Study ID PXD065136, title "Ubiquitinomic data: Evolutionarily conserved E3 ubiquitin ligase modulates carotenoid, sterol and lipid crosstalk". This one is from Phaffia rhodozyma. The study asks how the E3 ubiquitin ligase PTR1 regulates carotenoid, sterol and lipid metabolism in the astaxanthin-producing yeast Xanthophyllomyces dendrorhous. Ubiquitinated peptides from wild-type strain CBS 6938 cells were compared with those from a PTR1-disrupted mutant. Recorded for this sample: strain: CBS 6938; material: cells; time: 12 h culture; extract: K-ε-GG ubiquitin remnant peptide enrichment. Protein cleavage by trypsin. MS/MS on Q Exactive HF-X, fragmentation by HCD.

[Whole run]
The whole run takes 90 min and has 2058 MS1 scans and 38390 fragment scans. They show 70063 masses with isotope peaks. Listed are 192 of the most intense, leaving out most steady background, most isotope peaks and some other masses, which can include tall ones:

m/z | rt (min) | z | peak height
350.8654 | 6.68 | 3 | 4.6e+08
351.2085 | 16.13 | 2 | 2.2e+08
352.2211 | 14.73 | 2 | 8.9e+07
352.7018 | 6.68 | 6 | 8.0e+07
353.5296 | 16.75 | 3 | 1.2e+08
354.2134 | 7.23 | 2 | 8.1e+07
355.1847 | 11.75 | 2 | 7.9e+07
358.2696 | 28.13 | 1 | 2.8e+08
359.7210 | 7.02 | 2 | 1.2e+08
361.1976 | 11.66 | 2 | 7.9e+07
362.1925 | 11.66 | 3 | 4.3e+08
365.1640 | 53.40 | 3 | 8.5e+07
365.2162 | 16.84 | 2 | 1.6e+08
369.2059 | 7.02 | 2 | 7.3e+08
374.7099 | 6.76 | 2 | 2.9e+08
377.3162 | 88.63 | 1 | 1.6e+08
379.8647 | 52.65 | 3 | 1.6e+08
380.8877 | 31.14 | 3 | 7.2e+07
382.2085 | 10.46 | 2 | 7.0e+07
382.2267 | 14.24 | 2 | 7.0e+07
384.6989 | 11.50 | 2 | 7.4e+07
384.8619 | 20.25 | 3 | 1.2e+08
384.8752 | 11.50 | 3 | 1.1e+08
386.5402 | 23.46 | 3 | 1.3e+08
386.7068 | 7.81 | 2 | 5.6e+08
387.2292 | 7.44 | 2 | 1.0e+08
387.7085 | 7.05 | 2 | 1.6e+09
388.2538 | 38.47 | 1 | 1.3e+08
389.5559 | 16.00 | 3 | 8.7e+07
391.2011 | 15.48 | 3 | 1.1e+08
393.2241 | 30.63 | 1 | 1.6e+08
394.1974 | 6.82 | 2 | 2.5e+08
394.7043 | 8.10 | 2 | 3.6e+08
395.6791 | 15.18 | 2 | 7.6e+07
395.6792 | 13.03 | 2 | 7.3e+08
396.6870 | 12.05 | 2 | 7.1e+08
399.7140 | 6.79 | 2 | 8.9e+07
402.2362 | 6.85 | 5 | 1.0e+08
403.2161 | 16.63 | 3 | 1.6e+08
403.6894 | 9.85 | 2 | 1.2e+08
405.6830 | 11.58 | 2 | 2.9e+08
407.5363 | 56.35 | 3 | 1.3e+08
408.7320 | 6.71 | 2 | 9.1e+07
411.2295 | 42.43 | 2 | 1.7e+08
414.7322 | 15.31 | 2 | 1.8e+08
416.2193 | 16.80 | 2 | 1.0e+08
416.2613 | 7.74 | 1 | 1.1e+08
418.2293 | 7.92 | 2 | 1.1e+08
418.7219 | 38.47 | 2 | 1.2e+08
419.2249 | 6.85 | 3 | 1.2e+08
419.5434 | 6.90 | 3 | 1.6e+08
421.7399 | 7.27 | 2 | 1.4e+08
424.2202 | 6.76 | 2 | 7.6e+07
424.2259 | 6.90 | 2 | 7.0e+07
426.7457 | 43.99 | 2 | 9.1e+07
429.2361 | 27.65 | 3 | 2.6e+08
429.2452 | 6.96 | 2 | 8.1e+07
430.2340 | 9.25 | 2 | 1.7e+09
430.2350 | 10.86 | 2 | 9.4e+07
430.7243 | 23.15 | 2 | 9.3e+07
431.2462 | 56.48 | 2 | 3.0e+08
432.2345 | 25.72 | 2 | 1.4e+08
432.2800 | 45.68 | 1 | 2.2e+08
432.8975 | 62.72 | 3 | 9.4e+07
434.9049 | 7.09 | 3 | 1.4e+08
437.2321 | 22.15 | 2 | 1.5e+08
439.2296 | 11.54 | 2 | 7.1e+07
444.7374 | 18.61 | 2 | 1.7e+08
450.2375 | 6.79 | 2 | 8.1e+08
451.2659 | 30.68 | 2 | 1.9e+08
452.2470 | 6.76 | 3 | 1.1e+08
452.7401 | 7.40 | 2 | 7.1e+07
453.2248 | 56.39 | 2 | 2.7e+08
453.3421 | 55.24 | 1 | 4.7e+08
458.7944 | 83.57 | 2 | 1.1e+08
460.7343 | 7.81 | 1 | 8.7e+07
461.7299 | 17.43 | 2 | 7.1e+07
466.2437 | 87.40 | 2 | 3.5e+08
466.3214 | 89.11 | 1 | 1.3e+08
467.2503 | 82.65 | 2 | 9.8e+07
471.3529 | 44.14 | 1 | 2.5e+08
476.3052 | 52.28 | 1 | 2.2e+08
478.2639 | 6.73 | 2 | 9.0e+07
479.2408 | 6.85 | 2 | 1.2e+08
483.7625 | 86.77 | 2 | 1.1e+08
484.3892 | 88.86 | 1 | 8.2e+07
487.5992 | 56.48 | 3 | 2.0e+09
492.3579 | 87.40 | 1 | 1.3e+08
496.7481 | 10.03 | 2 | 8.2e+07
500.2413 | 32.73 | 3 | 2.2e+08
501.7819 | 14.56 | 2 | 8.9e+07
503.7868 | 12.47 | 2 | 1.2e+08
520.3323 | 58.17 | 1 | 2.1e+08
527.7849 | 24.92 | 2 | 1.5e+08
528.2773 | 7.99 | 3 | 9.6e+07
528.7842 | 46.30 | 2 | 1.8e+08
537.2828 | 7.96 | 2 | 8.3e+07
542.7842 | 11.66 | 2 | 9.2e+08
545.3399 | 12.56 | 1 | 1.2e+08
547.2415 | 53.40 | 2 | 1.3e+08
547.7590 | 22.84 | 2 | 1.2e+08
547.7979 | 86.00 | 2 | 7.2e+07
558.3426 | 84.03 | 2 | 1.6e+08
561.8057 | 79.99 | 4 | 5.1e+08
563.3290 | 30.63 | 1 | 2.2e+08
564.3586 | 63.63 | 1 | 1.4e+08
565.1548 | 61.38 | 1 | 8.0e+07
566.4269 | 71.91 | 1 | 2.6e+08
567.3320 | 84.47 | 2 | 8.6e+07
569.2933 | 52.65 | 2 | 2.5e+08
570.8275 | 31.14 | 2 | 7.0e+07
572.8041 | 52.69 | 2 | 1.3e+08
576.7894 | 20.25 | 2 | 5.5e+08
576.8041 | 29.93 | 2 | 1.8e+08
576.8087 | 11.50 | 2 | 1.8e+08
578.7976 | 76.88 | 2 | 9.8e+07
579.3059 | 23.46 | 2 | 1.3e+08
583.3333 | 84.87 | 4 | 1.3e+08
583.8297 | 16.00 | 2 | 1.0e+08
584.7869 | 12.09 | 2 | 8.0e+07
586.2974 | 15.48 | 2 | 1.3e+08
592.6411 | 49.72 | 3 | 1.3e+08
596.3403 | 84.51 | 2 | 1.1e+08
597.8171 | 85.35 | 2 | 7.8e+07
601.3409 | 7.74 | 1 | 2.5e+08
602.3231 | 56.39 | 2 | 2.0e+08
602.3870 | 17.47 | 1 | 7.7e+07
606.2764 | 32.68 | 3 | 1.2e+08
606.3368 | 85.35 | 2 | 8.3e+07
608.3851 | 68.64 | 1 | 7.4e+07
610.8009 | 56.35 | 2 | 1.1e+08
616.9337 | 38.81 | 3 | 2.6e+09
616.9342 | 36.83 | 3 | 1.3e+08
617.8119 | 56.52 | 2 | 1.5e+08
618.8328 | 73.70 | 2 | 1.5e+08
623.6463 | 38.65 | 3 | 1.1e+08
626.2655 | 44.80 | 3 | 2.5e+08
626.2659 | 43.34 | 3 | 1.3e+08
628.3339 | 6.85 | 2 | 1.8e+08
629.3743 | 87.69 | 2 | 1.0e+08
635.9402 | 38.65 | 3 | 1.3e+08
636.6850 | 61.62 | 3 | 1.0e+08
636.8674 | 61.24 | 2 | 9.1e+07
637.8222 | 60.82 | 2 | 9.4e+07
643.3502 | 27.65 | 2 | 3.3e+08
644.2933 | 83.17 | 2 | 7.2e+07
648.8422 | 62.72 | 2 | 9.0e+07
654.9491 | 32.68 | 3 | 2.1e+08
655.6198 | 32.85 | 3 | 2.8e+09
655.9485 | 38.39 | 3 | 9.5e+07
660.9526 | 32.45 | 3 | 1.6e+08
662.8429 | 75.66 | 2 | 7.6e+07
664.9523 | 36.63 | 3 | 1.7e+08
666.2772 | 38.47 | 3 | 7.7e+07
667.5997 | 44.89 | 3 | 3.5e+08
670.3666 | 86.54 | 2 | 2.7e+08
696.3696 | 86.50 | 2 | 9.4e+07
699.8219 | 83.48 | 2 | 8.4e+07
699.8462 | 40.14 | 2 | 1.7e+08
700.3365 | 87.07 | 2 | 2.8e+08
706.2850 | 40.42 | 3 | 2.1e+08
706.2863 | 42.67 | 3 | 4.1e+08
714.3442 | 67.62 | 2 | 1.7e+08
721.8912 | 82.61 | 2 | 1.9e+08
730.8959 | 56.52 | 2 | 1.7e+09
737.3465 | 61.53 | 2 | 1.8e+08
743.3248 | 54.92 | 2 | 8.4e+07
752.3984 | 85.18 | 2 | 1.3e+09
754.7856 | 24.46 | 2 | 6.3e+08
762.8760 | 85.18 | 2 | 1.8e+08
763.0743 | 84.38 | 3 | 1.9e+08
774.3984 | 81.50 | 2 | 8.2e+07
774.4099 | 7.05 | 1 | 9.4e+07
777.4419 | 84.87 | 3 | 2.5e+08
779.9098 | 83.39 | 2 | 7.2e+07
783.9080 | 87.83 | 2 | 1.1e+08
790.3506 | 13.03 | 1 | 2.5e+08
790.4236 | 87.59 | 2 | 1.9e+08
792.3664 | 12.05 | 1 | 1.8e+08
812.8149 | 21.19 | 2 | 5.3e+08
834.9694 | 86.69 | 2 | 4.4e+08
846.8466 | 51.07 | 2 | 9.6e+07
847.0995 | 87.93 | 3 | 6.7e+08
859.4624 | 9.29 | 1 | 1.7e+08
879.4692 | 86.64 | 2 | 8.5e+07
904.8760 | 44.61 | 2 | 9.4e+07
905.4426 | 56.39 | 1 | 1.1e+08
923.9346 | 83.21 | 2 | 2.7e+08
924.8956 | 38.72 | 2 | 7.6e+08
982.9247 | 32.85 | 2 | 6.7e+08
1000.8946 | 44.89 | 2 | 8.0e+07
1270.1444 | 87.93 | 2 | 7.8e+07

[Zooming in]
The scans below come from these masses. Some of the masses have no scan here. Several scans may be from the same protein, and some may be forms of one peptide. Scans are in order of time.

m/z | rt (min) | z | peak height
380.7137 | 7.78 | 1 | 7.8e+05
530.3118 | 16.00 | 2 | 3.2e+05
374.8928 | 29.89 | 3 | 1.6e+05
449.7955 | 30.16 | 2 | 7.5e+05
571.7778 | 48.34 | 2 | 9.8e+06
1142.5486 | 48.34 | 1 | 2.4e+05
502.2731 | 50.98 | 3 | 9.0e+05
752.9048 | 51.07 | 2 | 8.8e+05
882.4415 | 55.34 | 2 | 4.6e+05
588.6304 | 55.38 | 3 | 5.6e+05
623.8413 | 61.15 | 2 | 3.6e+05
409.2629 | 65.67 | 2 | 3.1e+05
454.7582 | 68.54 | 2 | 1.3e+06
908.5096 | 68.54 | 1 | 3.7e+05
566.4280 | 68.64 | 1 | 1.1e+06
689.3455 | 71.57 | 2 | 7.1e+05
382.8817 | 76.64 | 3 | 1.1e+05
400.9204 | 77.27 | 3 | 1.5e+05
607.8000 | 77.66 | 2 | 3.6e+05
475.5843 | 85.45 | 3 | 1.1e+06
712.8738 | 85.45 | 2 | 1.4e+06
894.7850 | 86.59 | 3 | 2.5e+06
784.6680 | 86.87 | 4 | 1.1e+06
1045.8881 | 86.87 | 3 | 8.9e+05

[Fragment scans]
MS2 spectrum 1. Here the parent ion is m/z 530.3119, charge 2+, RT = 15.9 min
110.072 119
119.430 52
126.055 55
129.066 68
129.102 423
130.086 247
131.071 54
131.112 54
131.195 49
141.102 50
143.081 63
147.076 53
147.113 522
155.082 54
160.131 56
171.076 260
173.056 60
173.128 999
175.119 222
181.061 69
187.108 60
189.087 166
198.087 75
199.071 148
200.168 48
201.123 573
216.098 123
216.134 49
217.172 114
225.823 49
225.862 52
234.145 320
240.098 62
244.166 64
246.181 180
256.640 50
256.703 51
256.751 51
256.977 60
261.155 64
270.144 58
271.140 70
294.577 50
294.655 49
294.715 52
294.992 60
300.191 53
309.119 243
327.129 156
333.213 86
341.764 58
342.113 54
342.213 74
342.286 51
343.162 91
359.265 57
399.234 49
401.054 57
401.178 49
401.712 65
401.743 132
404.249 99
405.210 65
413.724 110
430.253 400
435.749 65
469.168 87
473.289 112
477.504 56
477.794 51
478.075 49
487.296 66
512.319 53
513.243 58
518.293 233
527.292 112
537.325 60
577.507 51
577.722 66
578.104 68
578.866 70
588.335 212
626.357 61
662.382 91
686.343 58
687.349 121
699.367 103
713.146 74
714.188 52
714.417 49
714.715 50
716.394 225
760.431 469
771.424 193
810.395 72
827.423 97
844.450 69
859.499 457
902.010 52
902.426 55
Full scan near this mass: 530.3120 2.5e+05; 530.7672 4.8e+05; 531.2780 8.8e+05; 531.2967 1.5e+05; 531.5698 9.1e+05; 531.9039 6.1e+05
Best match: SLVK(+114.04)NAVSK
Posterior probability: 99%
Source protein: Protein transport protein SFT2 (A0A0F7SUW5, Phaffia rhodozyma)
Assignments:
| m/z | ion |
|---|---|
| 129.102 | y1-H2O |
| 130.086 | y1-NH3 |
| 147.113 | y1 |
| 173.128 | a2 |
| 201.123 | b2 |
| 216.134 | y2-H2O |
| 234.145 | y2 |
| 300.191 | b3 |
| 333.213 | y3 |
| 404.249 | y4 |
| 430.253 | y7^2 |
| 477.794 | y8-H2O^2 |
| 518.293 | y5 |
| 527.292 | int. VK(+114.04)NA |
| 760.431 | y6 |
| 859.499 | y7 |

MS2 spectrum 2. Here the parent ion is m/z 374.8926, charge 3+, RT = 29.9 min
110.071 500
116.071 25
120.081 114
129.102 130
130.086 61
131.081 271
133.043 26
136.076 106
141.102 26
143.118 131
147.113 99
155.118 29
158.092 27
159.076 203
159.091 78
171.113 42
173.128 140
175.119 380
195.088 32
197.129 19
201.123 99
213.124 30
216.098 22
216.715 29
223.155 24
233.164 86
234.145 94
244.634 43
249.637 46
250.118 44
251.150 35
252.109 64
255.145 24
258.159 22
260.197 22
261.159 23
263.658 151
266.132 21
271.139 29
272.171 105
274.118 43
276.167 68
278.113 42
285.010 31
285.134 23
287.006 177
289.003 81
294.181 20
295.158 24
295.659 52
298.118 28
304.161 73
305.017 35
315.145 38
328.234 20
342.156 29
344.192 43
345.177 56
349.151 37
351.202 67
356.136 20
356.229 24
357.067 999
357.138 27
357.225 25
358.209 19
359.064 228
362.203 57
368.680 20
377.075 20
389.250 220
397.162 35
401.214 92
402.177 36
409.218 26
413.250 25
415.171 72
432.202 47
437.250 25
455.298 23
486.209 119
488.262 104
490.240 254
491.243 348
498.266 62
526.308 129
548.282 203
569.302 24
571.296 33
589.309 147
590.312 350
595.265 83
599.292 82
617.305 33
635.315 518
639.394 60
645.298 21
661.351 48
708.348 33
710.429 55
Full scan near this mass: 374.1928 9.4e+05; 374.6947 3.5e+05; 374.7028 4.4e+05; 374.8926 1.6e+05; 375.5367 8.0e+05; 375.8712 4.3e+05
Best match: VK(+114.04)IVAPPER
Posterior probability: 70%
Source protein: Actin (P53689, Phaffia rhodozyma), if the peptide is right
Assignments:
| m/z | ion |
|---|---|
| 158.092 | y1-NH3 |
| 175.119 | y1 |
| 249.637 | y4^2 |
| 261.159 | y7^3 |
| 304.161 | y2 |
| 401.214 | y3 |
| 455.298 | b3 |
| 498.266 | y4 |
| 569.302 | y5 |
Likely also present: HNYALHLTR (3+), giving b2 252.109, y2 276.167, y3 389.250, b3 415.171, b4 486.209, y4 526.308, b5 599.292, y5 639.394, y6 710.429

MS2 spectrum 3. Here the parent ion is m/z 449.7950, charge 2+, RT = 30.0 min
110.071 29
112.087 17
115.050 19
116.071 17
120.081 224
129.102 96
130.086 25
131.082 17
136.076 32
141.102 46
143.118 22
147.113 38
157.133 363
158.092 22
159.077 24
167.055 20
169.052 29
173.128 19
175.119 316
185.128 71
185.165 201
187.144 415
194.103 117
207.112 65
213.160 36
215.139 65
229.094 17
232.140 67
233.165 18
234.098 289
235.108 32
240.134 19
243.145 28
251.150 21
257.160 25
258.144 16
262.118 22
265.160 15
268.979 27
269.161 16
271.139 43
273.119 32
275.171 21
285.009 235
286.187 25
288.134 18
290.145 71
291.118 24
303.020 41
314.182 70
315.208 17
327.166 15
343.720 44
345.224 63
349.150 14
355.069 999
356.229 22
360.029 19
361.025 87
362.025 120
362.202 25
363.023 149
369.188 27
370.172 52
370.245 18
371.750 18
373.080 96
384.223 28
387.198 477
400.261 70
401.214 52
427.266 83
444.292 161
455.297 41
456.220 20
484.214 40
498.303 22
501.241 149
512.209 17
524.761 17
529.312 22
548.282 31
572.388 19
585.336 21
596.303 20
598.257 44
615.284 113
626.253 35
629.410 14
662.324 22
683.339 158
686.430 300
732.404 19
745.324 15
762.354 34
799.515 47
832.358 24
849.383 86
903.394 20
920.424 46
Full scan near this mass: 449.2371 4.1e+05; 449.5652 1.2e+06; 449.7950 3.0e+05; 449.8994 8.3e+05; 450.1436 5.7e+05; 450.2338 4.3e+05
Best match: VIK(+114.04)VLGR
Posterior probability: 99%
Source protein: 40s ribosomal protein s28 (A0A0F7SN88, Phaffia rhodozyma)
Assignments:
| m/z | ion |
|---|---|
| 112.087 | imm R-NH3 |
| 158.092 | y1-NH3 |
| 175.119 | y1 |
| 185.165 | a2 |
| 213.160 | b2 |
| 232.140 | y2 |
| 343.720 | y5^2 |
| 345.224 | y3 |
| 400.261 | y6^2 |
| 427.266 | y4-NH3 |
| 444.292 | y4 |
| 455.297 | b3 |
| 686.430 | y5 |
| 799.515 | y6 |

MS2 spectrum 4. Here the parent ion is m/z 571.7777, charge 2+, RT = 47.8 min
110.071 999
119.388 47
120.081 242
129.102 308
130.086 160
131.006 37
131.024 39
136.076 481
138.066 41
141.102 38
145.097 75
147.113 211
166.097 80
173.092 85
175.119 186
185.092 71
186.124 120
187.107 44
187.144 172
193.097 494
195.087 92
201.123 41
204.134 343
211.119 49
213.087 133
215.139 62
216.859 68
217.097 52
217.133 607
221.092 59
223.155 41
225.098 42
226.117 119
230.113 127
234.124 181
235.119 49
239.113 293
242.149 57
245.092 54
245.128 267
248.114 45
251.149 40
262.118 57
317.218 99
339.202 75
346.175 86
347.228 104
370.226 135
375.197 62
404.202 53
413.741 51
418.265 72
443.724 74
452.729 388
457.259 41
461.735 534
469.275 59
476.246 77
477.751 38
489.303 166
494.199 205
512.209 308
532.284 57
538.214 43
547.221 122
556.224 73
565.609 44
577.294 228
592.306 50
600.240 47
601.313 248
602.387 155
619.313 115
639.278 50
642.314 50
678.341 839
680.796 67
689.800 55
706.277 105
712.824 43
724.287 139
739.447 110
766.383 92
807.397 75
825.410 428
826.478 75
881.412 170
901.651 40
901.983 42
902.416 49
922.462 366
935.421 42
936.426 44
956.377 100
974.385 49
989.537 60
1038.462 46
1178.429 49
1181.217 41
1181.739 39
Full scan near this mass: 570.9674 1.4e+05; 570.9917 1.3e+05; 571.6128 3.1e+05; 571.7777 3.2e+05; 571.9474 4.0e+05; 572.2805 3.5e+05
Best match: GYPFTTTAER
Posterior probability: 99%
Source protein: Actin (P53689, Phaffia rhodozyma)
Assignments:
| m/z | ion |
|---|---|
| 120.081 | imm F |
| 136.076 | imm Y |
| 175.119 | y1 |
| 193.097 | a2 |
| 221.092 | b2 |
| 346.175 | int. PFT |
| 375.197 | y3 |
| 404.202 | y7-H2O^2 |
| 452.729 | y8-H2O^2 |
| 461.735 | y8^2 |
| 476.246 | y4 |
| 577.294 | y5 |
| 678.341 | y6 |
| 807.397 | y7-H2O |
| 825.410 | y7 |
| 922.462 | y8 |

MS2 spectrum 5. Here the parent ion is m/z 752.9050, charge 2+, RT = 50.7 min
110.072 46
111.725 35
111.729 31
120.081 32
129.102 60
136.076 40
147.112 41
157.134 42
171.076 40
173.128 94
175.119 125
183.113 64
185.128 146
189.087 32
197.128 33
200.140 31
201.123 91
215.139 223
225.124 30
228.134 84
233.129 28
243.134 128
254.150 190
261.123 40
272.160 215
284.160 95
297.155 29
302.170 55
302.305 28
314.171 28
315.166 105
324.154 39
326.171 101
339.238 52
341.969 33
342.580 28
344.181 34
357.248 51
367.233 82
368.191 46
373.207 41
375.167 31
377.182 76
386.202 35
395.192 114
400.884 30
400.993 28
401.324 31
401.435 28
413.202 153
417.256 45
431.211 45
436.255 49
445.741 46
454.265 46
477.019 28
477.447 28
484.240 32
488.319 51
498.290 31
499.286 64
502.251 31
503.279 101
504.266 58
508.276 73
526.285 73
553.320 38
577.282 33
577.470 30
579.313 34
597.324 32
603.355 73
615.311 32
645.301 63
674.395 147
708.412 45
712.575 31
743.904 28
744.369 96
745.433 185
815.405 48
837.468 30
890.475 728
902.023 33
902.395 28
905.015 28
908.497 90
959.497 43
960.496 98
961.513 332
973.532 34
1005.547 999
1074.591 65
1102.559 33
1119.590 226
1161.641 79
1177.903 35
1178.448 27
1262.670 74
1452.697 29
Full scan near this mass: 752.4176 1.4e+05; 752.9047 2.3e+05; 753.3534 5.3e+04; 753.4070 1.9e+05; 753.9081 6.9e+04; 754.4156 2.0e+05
Best match: EITSLAPSSMK(+114.04)VK
Posterior probability: 99%
Source protein: Actin (P53689, Phaffia rhodozyma)
Assignments:
| m/z | ion |
|---|---|
| 129.102 | y1-H2O |
| 147.112 | y1 |
| 215.139 | a2 |
| 225.124 | b2-H2O |
| 243.134 | b2 |
| 254.150 | int. SLA-H2O |
| 272.160 | int. SLA |
| 284.160 | int. ITS-H2O |
| 302.170 | int. ITS |
| 326.171 | b3-H2O |
| 344.181 | b3 |
| 373.207 | int. TSLA |
| 413.202 | b4-H2O |
| 431.211 | b4 |
| 445.741 | y7^2 |
| 488.319 | y3 |
| 526.285 | b5-H2O |
| 597.324 | b6-H2O |
| 645.301 | int. PSSMK(+114.04) |
| 743.904 | parent-H2O^2 |
| 744.369 | int. PSSMK(+114.04)V |
| 890.475 | y7 |
| 961.513 | y8 |
| 1074.591 | y9 |
| 1262.670 | y11 |

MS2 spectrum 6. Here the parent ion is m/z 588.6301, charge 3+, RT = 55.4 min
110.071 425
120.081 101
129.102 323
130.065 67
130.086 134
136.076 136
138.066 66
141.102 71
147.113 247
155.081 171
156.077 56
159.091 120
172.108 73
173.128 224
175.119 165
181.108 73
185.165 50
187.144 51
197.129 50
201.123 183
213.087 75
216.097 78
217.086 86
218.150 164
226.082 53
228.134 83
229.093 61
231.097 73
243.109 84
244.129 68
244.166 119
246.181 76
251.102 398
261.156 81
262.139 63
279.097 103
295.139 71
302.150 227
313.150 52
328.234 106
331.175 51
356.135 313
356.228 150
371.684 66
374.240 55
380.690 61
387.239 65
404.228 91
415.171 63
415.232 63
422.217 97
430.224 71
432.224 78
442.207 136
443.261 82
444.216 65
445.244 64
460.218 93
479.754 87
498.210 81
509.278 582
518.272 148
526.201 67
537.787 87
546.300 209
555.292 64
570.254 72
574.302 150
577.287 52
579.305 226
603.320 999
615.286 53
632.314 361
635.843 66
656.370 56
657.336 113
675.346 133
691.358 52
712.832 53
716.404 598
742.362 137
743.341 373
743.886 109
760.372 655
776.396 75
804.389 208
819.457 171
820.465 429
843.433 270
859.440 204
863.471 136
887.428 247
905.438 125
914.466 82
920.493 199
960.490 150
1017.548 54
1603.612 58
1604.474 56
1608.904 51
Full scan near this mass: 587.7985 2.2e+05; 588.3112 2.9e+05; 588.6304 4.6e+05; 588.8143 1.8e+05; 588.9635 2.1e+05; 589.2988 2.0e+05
Best match: K(+114.04)ISMTETVQNNWAK
Posterior probability: 99%
Source protein: Carbonic anhydrase (A0A0F7SVE0, Phaffia rhodozyma)
Assignments:
| m/z | ion |
|---|---|
| 129.102 | y1-H2O |
| 130.086 | y1-NH3 |
| 147.113 | y1 |
| 159.091 | imm W |
| 201.123 | y2-NH3 |
| 218.150 | y2 |
| 328.234 | a2 |
| 356.228 | b2 |
| 380.690 | y6^2 |
| 404.228 | y3 |
| 415.171 | int. NNW |
| 430.224 | y7^2 |
| 443.261 | b3 |
| 444.216 | b7-H2O^2 |
| 518.272 | y4 |
| 574.302 | b4 |
| 615.286 | y5-NH3 |
| 632.314 | y5 |
| 657.336 | b5-H2O |
| 675.346 | b5 |
| 743.341 | y6-NH3 |
| 760.372 | y6 |
| 776.396 | a6 |
| 804.389 | b6 |
| 859.440 | y7 |
| 887.428 | b7-H2O |
| 905.438 | b7 |
| 960.490 | y8 |

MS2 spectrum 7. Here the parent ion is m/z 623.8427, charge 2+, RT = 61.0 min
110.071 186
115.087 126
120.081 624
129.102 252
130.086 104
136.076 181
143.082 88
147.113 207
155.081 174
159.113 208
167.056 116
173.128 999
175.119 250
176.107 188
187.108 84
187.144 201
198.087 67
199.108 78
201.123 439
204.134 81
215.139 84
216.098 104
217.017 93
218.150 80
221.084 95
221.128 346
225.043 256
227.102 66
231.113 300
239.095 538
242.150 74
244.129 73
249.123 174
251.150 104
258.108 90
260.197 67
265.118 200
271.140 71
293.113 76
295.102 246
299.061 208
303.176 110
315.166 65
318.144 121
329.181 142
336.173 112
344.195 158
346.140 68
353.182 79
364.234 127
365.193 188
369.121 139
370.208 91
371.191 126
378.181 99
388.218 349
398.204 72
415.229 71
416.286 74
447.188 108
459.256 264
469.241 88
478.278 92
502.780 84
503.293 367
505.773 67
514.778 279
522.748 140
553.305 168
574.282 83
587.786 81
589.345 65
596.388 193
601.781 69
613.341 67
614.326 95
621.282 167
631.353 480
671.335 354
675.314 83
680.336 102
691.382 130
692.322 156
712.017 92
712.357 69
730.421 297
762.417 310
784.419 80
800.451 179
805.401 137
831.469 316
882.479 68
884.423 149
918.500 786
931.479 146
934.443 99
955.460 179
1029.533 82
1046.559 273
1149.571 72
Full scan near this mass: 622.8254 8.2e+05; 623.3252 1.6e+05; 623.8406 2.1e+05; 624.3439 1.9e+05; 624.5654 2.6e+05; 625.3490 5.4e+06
Best match: SLQSTVQSLQR
Posterior probability: 99%
Source protein: Integral membrane protease of the rhomboid family involved in different forms of regulated intramembrane proteolysis (A0A0F7SP14, Phaffia rhodozyma)
Assignments:
| m/z | ion |
|---|---|
| 173.128 | a2 |
| 175.119 | y1 |
| 201.123 | b2 |
| 303.176 | y2 |
| 315.166 | int. VQS |
| 329.181 | b3 |
| 398.204 | b4-H2O |
| 503.293 | y4 |
| 514.778 | y9-H2O^2 |
| 613.341 | y5-H2O |
| 614.326 | y5-NH3 |
| 631.353 | y5 |
| 730.421 | y6 |
| 831.469 | y7 |
| 918.500 | y8 |
| 1029.533 | y9-NH3 |
| 1046.559 | y9 |

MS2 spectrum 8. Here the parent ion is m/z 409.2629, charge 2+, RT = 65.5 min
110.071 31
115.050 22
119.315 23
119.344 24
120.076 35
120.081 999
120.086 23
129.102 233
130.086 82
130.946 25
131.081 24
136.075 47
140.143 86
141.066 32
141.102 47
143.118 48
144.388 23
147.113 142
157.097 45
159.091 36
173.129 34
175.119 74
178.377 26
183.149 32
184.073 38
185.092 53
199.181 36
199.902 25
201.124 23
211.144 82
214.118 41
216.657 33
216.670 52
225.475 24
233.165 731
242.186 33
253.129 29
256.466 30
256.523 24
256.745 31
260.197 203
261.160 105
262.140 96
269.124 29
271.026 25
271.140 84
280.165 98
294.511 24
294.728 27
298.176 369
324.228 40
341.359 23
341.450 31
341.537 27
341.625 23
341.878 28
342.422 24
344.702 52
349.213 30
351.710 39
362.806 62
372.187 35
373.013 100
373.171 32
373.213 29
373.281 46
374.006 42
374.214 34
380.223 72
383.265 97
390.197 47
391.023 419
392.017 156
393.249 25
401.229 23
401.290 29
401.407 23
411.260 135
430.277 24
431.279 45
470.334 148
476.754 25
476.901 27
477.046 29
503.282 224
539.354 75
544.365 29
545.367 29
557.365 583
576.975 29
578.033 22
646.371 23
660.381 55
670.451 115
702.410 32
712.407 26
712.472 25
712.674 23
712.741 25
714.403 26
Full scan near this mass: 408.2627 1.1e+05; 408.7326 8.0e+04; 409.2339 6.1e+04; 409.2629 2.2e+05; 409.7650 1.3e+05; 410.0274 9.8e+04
Best match: FISPLIK
Posterior probability: 99%
Source protein: Carbonic anhydrase (A0A0F7SVE0, Phaffia rhodozyma)
Assignments:
| m/z | ion |
|---|---|
| 120.081 | imm F |
| 129.102 | y1-H2O |
| 130.086 | y1-NH3 |
| 147.113 | y1 |
| 157.097 | int. SP-CO |
| 173.129 | int. IS-CO |
| 183.149 | int. PL-CO |
| 185.092 | int. SP |
| 201.124 | int. IS |
| 211.144 | int. PL |
| 233.165 | a2 |
| 242.186 | y2-H2O |
| 260.197 | y2 |
| 261.160 | b2 |
| 280.165 | int. ISP-H2O |
| 298.176 | int. ISP |
| 324.228 | int. PLI |
| 373.281 | y3 |
| 411.260 | int. ISPL |
| 470.334 | y4 |
| 539.354 | y5-H2O |
| 557.365 | y5 |
| 670.451 | y6 |

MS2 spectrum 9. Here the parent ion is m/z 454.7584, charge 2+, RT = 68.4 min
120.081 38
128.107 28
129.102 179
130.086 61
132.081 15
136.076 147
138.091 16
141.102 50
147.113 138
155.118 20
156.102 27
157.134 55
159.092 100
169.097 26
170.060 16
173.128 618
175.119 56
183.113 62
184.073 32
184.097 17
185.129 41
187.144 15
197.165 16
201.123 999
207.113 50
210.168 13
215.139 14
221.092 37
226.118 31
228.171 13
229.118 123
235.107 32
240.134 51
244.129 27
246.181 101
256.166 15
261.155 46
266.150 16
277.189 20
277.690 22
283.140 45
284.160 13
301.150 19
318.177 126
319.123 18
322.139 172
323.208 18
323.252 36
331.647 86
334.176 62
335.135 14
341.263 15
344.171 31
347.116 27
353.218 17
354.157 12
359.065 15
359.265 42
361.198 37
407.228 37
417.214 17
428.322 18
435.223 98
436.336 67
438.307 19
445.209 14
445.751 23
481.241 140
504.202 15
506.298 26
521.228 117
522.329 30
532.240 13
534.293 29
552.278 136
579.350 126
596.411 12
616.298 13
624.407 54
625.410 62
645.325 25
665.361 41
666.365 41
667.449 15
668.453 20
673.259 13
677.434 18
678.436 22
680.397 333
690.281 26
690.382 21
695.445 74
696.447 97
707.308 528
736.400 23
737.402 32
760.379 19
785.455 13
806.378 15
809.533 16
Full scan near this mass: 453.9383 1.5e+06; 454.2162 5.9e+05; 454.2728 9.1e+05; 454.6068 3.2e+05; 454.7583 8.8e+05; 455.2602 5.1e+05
Best match: DLTGYLVK
Posterior probability: 99%
Source protein: Actin (P53689, Phaffia rhodozyma)
Assignments:
| m/z | ion |
|---|---|
| 129.102 | y1-H2O |
| 130.086 | y1-NH3 |
| 136.076 | imm Y |
| 147.113 | y1 |
| 201.123 | a2 |
| 228.171 | y2-H2O |
| 229.118 | b2 |
| 246.181 | y2 |
| 322.139 | int. TGY |
| 334.176 | int. GYL |
| 359.265 | y3 |
| 435.223 | int. LTGY |
| 445.751 | parent-H2O^2 |
| 522.329 | y4 |
| 532.240 | b5-H2O |
| 579.350 | y5 |
| 645.325 | b6-H2O |
| 680.397 | y6 |

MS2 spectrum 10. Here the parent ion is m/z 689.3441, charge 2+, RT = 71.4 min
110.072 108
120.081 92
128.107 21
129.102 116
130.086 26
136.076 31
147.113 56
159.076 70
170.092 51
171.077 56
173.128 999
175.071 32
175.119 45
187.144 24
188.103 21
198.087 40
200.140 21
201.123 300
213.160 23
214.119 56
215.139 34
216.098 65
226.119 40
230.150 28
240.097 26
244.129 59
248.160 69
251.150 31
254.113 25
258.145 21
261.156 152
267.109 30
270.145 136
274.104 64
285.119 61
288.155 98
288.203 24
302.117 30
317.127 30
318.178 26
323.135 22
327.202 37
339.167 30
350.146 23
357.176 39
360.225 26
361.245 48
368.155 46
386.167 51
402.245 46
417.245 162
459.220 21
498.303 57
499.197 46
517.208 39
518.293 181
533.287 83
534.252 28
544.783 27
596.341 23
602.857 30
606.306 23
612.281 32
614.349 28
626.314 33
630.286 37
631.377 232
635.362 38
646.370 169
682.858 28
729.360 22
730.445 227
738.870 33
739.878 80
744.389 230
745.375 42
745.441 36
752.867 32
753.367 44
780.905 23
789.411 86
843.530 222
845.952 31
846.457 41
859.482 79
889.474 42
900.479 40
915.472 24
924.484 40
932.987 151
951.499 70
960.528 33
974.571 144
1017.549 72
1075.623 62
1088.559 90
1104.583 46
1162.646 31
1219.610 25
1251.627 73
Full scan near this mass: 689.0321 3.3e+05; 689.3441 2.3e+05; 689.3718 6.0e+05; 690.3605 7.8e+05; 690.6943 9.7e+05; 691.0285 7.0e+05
Best match: TGDSGTNVLMNLR
Posterior probability: 90%
Source protein: SNF2 family DNA-dependent ATPase (A0A0F7SN70, Phaffia rhodozyma)
Assignments:
| m/z | ion |
|---|---|
| 159.076 | b2 |
| 175.119 | y1 |
| 274.104 | b3 |
| 288.203 | y2 |
| 402.245 | y3 |
| 533.287 | y4 |
| 646.370 | y5 |
| 745.441 | y6 |
| 859.482 | y7 |
| 960.528 | y8 |
| 1017.549 | y9 |
| 1104.583 | y10 |
| 1219.610 | y11 |
Likely also present: GGTSTMLVLTGVNK (2+), giving y1 147.113, b3 216.098, y2 261.156, y3 360.225, y4 417.245, y5 518.293, y6 631.377, y7 730.445, y8 843.530, y9 974.571, y10 1075.623, y11 1162.646

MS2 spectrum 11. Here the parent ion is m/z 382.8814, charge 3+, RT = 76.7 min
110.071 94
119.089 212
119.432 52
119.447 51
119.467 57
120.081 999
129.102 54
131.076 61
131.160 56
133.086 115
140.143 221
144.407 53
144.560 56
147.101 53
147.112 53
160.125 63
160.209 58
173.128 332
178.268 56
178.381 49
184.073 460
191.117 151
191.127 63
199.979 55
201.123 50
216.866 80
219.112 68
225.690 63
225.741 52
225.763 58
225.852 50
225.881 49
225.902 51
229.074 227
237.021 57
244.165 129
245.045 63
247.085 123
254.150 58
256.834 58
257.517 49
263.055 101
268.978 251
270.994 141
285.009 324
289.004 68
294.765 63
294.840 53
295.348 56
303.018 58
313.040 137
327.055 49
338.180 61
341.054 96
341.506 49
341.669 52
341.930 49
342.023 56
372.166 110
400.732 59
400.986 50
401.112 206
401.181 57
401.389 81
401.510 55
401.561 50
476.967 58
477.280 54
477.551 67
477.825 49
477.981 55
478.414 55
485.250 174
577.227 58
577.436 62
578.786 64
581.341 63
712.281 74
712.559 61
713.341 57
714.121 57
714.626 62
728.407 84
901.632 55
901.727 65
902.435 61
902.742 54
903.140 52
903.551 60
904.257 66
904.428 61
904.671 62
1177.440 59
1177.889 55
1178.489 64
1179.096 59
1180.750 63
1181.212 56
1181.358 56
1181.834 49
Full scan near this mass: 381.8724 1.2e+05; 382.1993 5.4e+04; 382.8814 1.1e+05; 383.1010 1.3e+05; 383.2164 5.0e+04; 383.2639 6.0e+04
Best match: FASIFSHIPK
Posterior probability: 55%
Source protein: SNF2 family DNA-dependent ATPase (A0A0F7SN70, Phaffia rhodozyma), if the peptide is right
Assignments:
| m/z | ion |
|---|---|
| 110.071 | imm H |
| 120.081 | imm F |
| 129.102 | y1-H2O |
| 147.112 | y1 |
| 191.117 | a2 |
| 219.112 | b2 |
| 244.165 | y2 |
| 477.280 | y4-NH3 |
| 581.341 | y5 |
| 728.407 | y6 |

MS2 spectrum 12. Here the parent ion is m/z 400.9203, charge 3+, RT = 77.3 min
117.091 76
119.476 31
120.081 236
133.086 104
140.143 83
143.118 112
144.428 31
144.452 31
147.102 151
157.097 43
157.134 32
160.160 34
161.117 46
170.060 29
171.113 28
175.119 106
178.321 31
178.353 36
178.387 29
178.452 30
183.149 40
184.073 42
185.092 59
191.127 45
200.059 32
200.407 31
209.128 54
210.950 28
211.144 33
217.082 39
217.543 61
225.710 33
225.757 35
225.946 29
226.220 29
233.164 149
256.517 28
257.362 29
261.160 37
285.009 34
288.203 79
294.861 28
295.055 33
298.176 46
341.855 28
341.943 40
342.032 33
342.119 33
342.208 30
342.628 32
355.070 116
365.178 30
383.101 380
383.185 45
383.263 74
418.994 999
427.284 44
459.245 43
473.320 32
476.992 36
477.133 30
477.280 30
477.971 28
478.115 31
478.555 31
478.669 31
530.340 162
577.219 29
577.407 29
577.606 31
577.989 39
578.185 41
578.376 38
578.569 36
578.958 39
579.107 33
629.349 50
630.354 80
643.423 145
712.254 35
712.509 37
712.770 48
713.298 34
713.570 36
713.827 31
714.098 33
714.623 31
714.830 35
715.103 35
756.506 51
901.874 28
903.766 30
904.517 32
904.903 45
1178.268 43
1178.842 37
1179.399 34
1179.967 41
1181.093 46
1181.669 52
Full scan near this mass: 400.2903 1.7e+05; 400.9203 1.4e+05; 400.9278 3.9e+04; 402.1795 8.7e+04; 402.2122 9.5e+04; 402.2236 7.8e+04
Compared with scan 8, this peptide measures about 383.23 Da heavier. Recurring here: that scan's b2. Shifted by that mass: scan 8's y1 to 530.340 (y3 here), y2 to 643.423 (y4 here), y3 to 756.506 (y5 here).
Best match: FISPLIK(+114.04)LR
Posterior probability: 99%
Source protein: Carbonic anhydrase (A0A0F7SVE0, Phaffia rhodozyma)
Assignments:
| m/z | ion |
|---|---|
| 120.081 | imm F |
| 175.119 | y1 |
| 233.164 | a2 |
| 261.160 | b2 |
| 288.203 | y2 |
| 427.284 | y6^2 |
| 530.340 | y3 |
| 643.423 | y4 |
| 756.506 | y5 |

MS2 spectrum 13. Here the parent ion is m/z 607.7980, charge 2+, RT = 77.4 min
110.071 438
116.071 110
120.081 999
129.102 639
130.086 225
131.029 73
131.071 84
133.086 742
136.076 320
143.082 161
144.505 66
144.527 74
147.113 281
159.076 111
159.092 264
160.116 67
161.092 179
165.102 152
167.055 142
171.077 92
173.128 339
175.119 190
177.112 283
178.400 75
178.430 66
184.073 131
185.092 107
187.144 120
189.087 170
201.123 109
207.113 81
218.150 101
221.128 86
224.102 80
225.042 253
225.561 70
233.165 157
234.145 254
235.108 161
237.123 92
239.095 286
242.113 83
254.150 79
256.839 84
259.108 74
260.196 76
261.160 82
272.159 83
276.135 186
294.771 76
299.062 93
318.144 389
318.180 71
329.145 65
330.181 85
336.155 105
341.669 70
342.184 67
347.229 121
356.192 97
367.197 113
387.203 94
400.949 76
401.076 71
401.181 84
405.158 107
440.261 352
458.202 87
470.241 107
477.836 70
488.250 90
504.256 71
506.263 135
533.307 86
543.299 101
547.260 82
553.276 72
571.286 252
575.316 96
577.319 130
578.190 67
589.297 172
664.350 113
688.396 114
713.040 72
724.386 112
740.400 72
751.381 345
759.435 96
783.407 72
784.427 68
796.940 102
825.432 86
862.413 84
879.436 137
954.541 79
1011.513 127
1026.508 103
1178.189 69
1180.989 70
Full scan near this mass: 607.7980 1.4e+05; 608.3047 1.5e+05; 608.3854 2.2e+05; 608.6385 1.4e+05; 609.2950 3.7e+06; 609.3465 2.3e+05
Best match: STFQSMWISK
Posterior probability: 99%
Source protein: Actin (P53689, Phaffia rhodozyma)
Assignments:
| m/z | ion |
|---|---|
| 120.081 | imm F |
| 129.102 | y1-H2O |
| 130.086 | y1-NH3 |
| 147.113 | y1 |
| 159.092 | imm W |
| 161.092 | a2 |
| 171.077 | b2-H2O |
| 189.087 | b2 |
| 234.145 | y2 |
| 318.144 | b3-H2O |
| 336.155 | b3 |
| 347.229 | y3 |
| 387.203 | int. WIS |
| 405.158 | int. SMW |
| 533.307 | y4 |
| 664.350 | y5 |
| 751.381 | y6 |
| 862.413 | y7-NH3 |
| 879.436 | y7 |
| 1026.508 | y8 |

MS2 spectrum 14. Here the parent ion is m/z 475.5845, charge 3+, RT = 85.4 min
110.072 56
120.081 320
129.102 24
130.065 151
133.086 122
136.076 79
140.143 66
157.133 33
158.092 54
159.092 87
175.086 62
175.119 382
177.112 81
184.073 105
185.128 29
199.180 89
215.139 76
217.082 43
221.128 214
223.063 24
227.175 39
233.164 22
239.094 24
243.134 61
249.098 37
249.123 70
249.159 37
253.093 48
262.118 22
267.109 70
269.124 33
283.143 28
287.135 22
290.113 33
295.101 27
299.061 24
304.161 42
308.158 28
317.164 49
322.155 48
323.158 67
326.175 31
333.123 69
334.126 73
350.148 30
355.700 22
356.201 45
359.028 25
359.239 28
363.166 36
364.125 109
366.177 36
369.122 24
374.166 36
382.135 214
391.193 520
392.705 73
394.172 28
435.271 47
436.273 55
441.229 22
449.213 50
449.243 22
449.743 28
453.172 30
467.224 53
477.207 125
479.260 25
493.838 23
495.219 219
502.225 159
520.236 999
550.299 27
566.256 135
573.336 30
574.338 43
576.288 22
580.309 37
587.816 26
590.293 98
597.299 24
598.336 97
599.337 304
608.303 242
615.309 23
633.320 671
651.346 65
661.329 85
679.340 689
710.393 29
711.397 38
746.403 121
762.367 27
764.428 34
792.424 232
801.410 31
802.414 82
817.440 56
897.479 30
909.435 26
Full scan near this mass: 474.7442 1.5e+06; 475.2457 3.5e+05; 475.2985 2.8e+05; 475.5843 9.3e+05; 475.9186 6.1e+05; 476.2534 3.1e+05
Best match: EHDILALLESER
Posterior probability: 99%
Source protein: 40s ribosomal protein s28 (A0A0F7SN88, Phaffia rhodozyma)
Assignments:
| m/z | ion |
|---|---|
| 110.072 | imm H |
| 157.133 | int. LA-CO |
| 158.092 | y1-NH3 |
| 175.119 | y1 |
| 185.128 | int. LA |
| 199.180 | int. IL-CO |
| 215.139 | int. LE-CO |
| 217.082 | int. ES |
| 227.175 | int. IL |
| 243.134 | int. LE |
| 249.098 | b2-H2O |
| 253.093 | int. HD |
| 267.109 | b2 |
| 287.135 | y2-NH3 |
| 304.161 | y2 |
| 308.158 | y5-H2O^2 |
| 317.164 | y5^2 |
| 364.125 | b3-H2O |
| 366.177 | int. HDI |
| 374.166 | y3-NH3 |
| 382.135 | b3 |
| 391.193 | y3 |
| 467.224 | a4 |
| 477.207 | b4-H2O |
| 479.260 | int. HDIL |
| 495.219 | b4 |
| 502.225 | y4-H2O |
| 520.236 | y4 |
| 580.309 | a5 |
| 590.293 | b5-H2O |
| 608.303 | b5 |
| 615.309 | y5-H2O |
| 633.320 | y5 |
| 651.346 | a6 |
| 661.329 | b6-H2O |
| 679.340 | b6 |
| 746.403 | y6 |
| 764.428 | a7 |
| 792.424 | b7 |
| 817.440 | y7 |

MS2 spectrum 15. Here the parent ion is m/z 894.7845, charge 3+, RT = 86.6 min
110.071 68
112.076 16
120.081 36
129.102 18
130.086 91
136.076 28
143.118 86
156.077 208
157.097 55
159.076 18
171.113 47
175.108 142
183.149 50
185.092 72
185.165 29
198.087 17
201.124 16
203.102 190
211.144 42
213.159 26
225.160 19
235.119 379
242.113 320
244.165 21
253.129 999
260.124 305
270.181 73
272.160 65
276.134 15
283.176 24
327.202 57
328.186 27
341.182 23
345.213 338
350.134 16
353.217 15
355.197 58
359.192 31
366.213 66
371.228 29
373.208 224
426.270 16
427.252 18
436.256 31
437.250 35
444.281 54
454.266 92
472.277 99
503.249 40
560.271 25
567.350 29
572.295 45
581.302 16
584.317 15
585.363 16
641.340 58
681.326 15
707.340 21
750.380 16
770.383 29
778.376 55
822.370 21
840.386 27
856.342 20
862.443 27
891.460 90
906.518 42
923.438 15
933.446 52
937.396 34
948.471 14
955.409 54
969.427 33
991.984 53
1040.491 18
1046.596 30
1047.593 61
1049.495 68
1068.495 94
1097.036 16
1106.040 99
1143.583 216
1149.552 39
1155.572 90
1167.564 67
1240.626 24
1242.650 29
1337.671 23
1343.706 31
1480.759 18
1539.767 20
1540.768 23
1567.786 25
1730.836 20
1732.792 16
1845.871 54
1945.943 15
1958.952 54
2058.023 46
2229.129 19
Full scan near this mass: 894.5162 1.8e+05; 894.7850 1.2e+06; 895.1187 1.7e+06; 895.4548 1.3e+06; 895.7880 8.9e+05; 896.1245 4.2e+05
Best match: TTGIVLDSGDGVSHTVPIYEGFALPH
Posterior probability: 99%
Source protein: Actin (P53689, Phaffia rhodozyma)
Assignments:
| m/z | ion |
|---|---|
| 110.071 | imm H |
| 120.081 | imm F |
| 129.102 | int. GV-CO |
| 136.076 | imm Y |
| 143.118 | int. GI-CO |
| 156.077 | y1 |
| 157.097 | int. GV |
| 159.076 | int. TG |
| 171.113 | int. GI |
| 175.108 | a2 |
| 183.149 | int. PI-CO |
| 185.092 | b2-H2O |
| 185.165 | int. IV-CO |
| 201.124 | int. TV |
| 203.102 | b2 |
| 211.144 | int. PI |
| 213.159 | int. IV |
| 235.119 | y2-H2O |
| 242.113 | b3-H2O |
| 253.129 | y2 |
| 260.124 | b3 |
| 270.181 | int. GIV |
| 272.160 | int. TGI |
| 276.134 | int. GFA |
| 328.186 | int. VLD |
| 345.213 | a4 |
| 350.134 | int. YEG |
| 355.197 | b4-H2O |
| 366.213 | y3 |
| 371.228 | int. TGIV |
| 373.208 | b4 |
| 437.250 | y4 |
| 444.281 | a5 |
| 454.266 | b5-H2O |
| 472.277 | b5 |
| 503.249 | int. PIYE |
| 560.271 | int. PIYEG |
| 567.350 | b6-H2O |
| 572.295 | y10^2 |
| 584.317 | y5 |
| 585.363 | b6 |
| 641.340 | y6 |
| 707.340 | int. PIYEGF |
| 770.383 | y7 |
| 862.443 | y16^2 |
| 933.446 | y8 |
| 948.471 | y18^2 |
| 991.984 | y19^2 |
| 1040.491 | y20-H2O^2 |
| 1049.495 | y20^2 |
| 1097.036 | y21-H2O^2 |
| 1106.040 | y21^2 |
| 1143.583 | y10 |
| 1155.572 | y22^2 |
| 1240.626 | y24^2 |
| 1242.650 | y11 |
| 1343.706 | y12 |
| 1480.759 | y13 |
| 1539.767 | b16 |
| 1540.768 | b16 M+1 |
| 1567.786 | y14 |

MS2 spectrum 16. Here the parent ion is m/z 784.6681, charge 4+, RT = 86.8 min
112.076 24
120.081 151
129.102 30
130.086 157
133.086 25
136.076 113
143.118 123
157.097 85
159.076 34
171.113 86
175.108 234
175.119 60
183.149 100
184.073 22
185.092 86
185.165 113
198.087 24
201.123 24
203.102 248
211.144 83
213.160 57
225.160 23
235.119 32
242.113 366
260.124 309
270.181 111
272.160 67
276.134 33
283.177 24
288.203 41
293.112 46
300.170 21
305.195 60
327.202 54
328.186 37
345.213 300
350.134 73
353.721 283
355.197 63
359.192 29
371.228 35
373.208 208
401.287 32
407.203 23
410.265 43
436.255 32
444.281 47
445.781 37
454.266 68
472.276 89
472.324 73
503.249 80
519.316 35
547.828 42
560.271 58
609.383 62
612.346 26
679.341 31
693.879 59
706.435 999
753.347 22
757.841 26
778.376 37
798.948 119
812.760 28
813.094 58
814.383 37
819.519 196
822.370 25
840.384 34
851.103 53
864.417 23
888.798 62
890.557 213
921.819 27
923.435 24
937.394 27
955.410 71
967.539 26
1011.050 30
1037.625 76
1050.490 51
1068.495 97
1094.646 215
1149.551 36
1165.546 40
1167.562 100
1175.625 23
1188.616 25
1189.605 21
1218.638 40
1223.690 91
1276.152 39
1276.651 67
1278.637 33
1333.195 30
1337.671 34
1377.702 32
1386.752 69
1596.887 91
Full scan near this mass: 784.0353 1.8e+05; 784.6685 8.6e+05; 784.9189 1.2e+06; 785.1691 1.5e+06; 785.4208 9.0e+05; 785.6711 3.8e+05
Relative to scan 15, this peptide measures about 453.31 Da heavier. The peaks in common include that scan's b2, b3, b4 and b5. Moved by the same mass: that scan's y1 to 609.383 (y5 here), y2 to 706.435 (y6 here), y3 to 819.519 (y7 here), y4 to 890.557 (y8 here), y5 to 1037.625 (y9 here).
Best match: TTGIVLDSGDGVSHTVPIYEGFALPHAILR
Posterior probability: 99%
Source protein: Actin (P53689, Phaffia rhodozyma)
Assignments:
| m/z | ion |
|---|---|
| 120.081 | imm F |
| 129.102 | int. GV-CO |
| 136.076 | imm Y |
| 143.118 | int. GI-CO |
| 157.097 | int. GV |
| 159.076 | int. TG |
| 171.113 | int. GI |
| 175.108 | a2 |
| 175.119 | y1 |
| 183.149 | int. PI-CO |
| 185.092 | b2-H2O |
| 185.165 | int. IV-CO |
| 201.123 | int. TV |
| 203.102 | b2 |
| 211.144 | int. PI |
| 213.160 | int. IV |
| 235.119 | int. PH |
| 242.113 | b3-H2O |
| 260.124 | b3 |
| 270.181 | int. GIV |
| 272.160 | int. TGI |
| 276.134 | int. GFA |
| 288.203 | y2 |
| 293.112 | int. YE |
| 305.195 | y5^2 |
| 328.186 | int. VLD |
| 345.213 | a4 |
| 350.134 | int. YEG |
| 353.721 | y6^2 |
| 355.197 | b4-H2O |
| 371.228 | int. TGIV |
| 373.208 | b4 |
| 401.287 | y3 |
| 410.265 | y7^2 |
| 444.281 | a5 |
| 445.781 | y8^2 |
| 454.266 | b5-H2O |
| 472.276 | b5 |
| 472.324 | y4 |
| 503.249 | int. PIYE |
| 519.316 | y9^2 |
| 547.828 | y10^2 |
| 560.271 | int. PIYEG |
| 609.383 | y5 |
| 612.346 | y11^2 |
| 693.879 | y12^2 |
| 706.435 | y6 |
| 798.948 | y14^2 |
| 812.760 | y23^3 |
| 813.094 | y23^3 M+1 |
| 819.519 | y7 |
| 851.103 | y24^3 |
| 890.557 | y8 |
| 921.819 | y26^3 |
| 967.539 | y17^2 |
| 1011.050 | y18^2 |
| 1037.625 | y9 |
| 1094.646 | y10 |
| 1218.638 | y23^2 |
| 1223.690 | y11 |
| 1276.152 | y24^2 |
| 1276.651 | y24^2 M+1 |
| 1386.752 | y12 |
| 1596.887 | y14 |

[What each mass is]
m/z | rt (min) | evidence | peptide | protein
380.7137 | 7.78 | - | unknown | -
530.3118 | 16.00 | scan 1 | SLVK(+114.04)NAVSK | Protein transport protein SFT2 (A0A0F7SUW5)
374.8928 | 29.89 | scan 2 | VK(+114.04)IVAPPER (uncertain) | Actin (P53689), if the peptide is right
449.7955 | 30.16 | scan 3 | VIK(+114.04)VLGR | 40s ribosomal protein s28 (A0A0F7SN88)
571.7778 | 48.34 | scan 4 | GYPFTTTAER | Actin (P53689)
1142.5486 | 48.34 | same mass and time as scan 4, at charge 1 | GYPFTTTAER | Actin (P53689)
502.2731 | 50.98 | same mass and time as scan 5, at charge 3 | EITSLAPSSMK(+114.04)VK | Actin (P53689)
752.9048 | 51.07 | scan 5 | EITSLAPSSMK(+114.04)VK | Actin (P53689)
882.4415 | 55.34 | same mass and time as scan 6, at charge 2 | K(+114.04)ISMTETVQNNWAK | Carbonic anhydrase (A0A0F7SVE0)
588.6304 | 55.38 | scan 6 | K(+114.04)ISMTETVQNNWAK | Carbonic anhydrase (A0A0F7SVE0)
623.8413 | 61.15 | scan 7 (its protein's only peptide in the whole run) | SLQSTVQSLQR | Integral membrane protease of the rhomboid family involved in different forms of regulated intramembrane proteolysis (A0A0F7SP14) (rests on one peptide)
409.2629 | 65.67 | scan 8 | FISPLIK | Carbonic anhydrase (A0A0F7SVE0)
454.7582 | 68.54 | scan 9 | DLTGYLVK | Actin (P53689)
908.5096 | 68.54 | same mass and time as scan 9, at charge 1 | DLTGYLVK | Actin (P53689)
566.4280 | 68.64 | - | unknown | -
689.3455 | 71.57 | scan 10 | TGDSGTNVLMNLR | SNF2 family DNA-dependent ATPase (A0A0F7SN70)
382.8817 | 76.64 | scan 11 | FASIFSHIPK (uncertain) | SNF2 family DNA-dependent ATPase (A0A0F7SN70), if the peptide is right
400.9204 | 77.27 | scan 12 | FISPLIK(+114.04)LR | Carbonic anhydrase (A0A0F7SVE0)
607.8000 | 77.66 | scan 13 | STFQSMWISK | Actin (P53689)
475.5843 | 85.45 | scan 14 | EHDILALLESER | 40s ribosomal protein s28 (A0A0F7SN88)
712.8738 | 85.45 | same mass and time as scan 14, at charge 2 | EHDILALLESER | 40s ribosomal protein s28 (A0A0F7SN88)
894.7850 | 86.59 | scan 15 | TTGIVLDSGDGVSHTVPIYEGFALPH | Actin (P53689)
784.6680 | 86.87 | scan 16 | TTGIVLDSGDGVSHTVPIYEGFALPHAILR | Actin (P53689)
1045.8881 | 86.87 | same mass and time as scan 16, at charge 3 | TTGIVLDSGDGVSHTVPIYEGFALPHAILR | Actin (P53689)

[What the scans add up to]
- Scans 3 and 14: 2 peptides of 40s ribosomal protein s28 (A0A0F7SN88, Phaffia rhodozyma). These scans cover residues 83-89 and 121-132 of its 138 residues.
- Scans 4, 5, 9, 13, 15 and 16: 6 peptides of Actin (P53689, Phaffia rhodozyma). These scans cover residues 148-177, 184-191, 197-206, 316-328 and 350-359 of its 375 residues. Scan 2 may belong here too.
- Scans 6, 8 and 12: 3 peptides of Carbonic anhydrase (A0A0F7SVE0, Phaffia rhodozyma). These scans cover residues 141-149 and 175-188 of its 274 residues.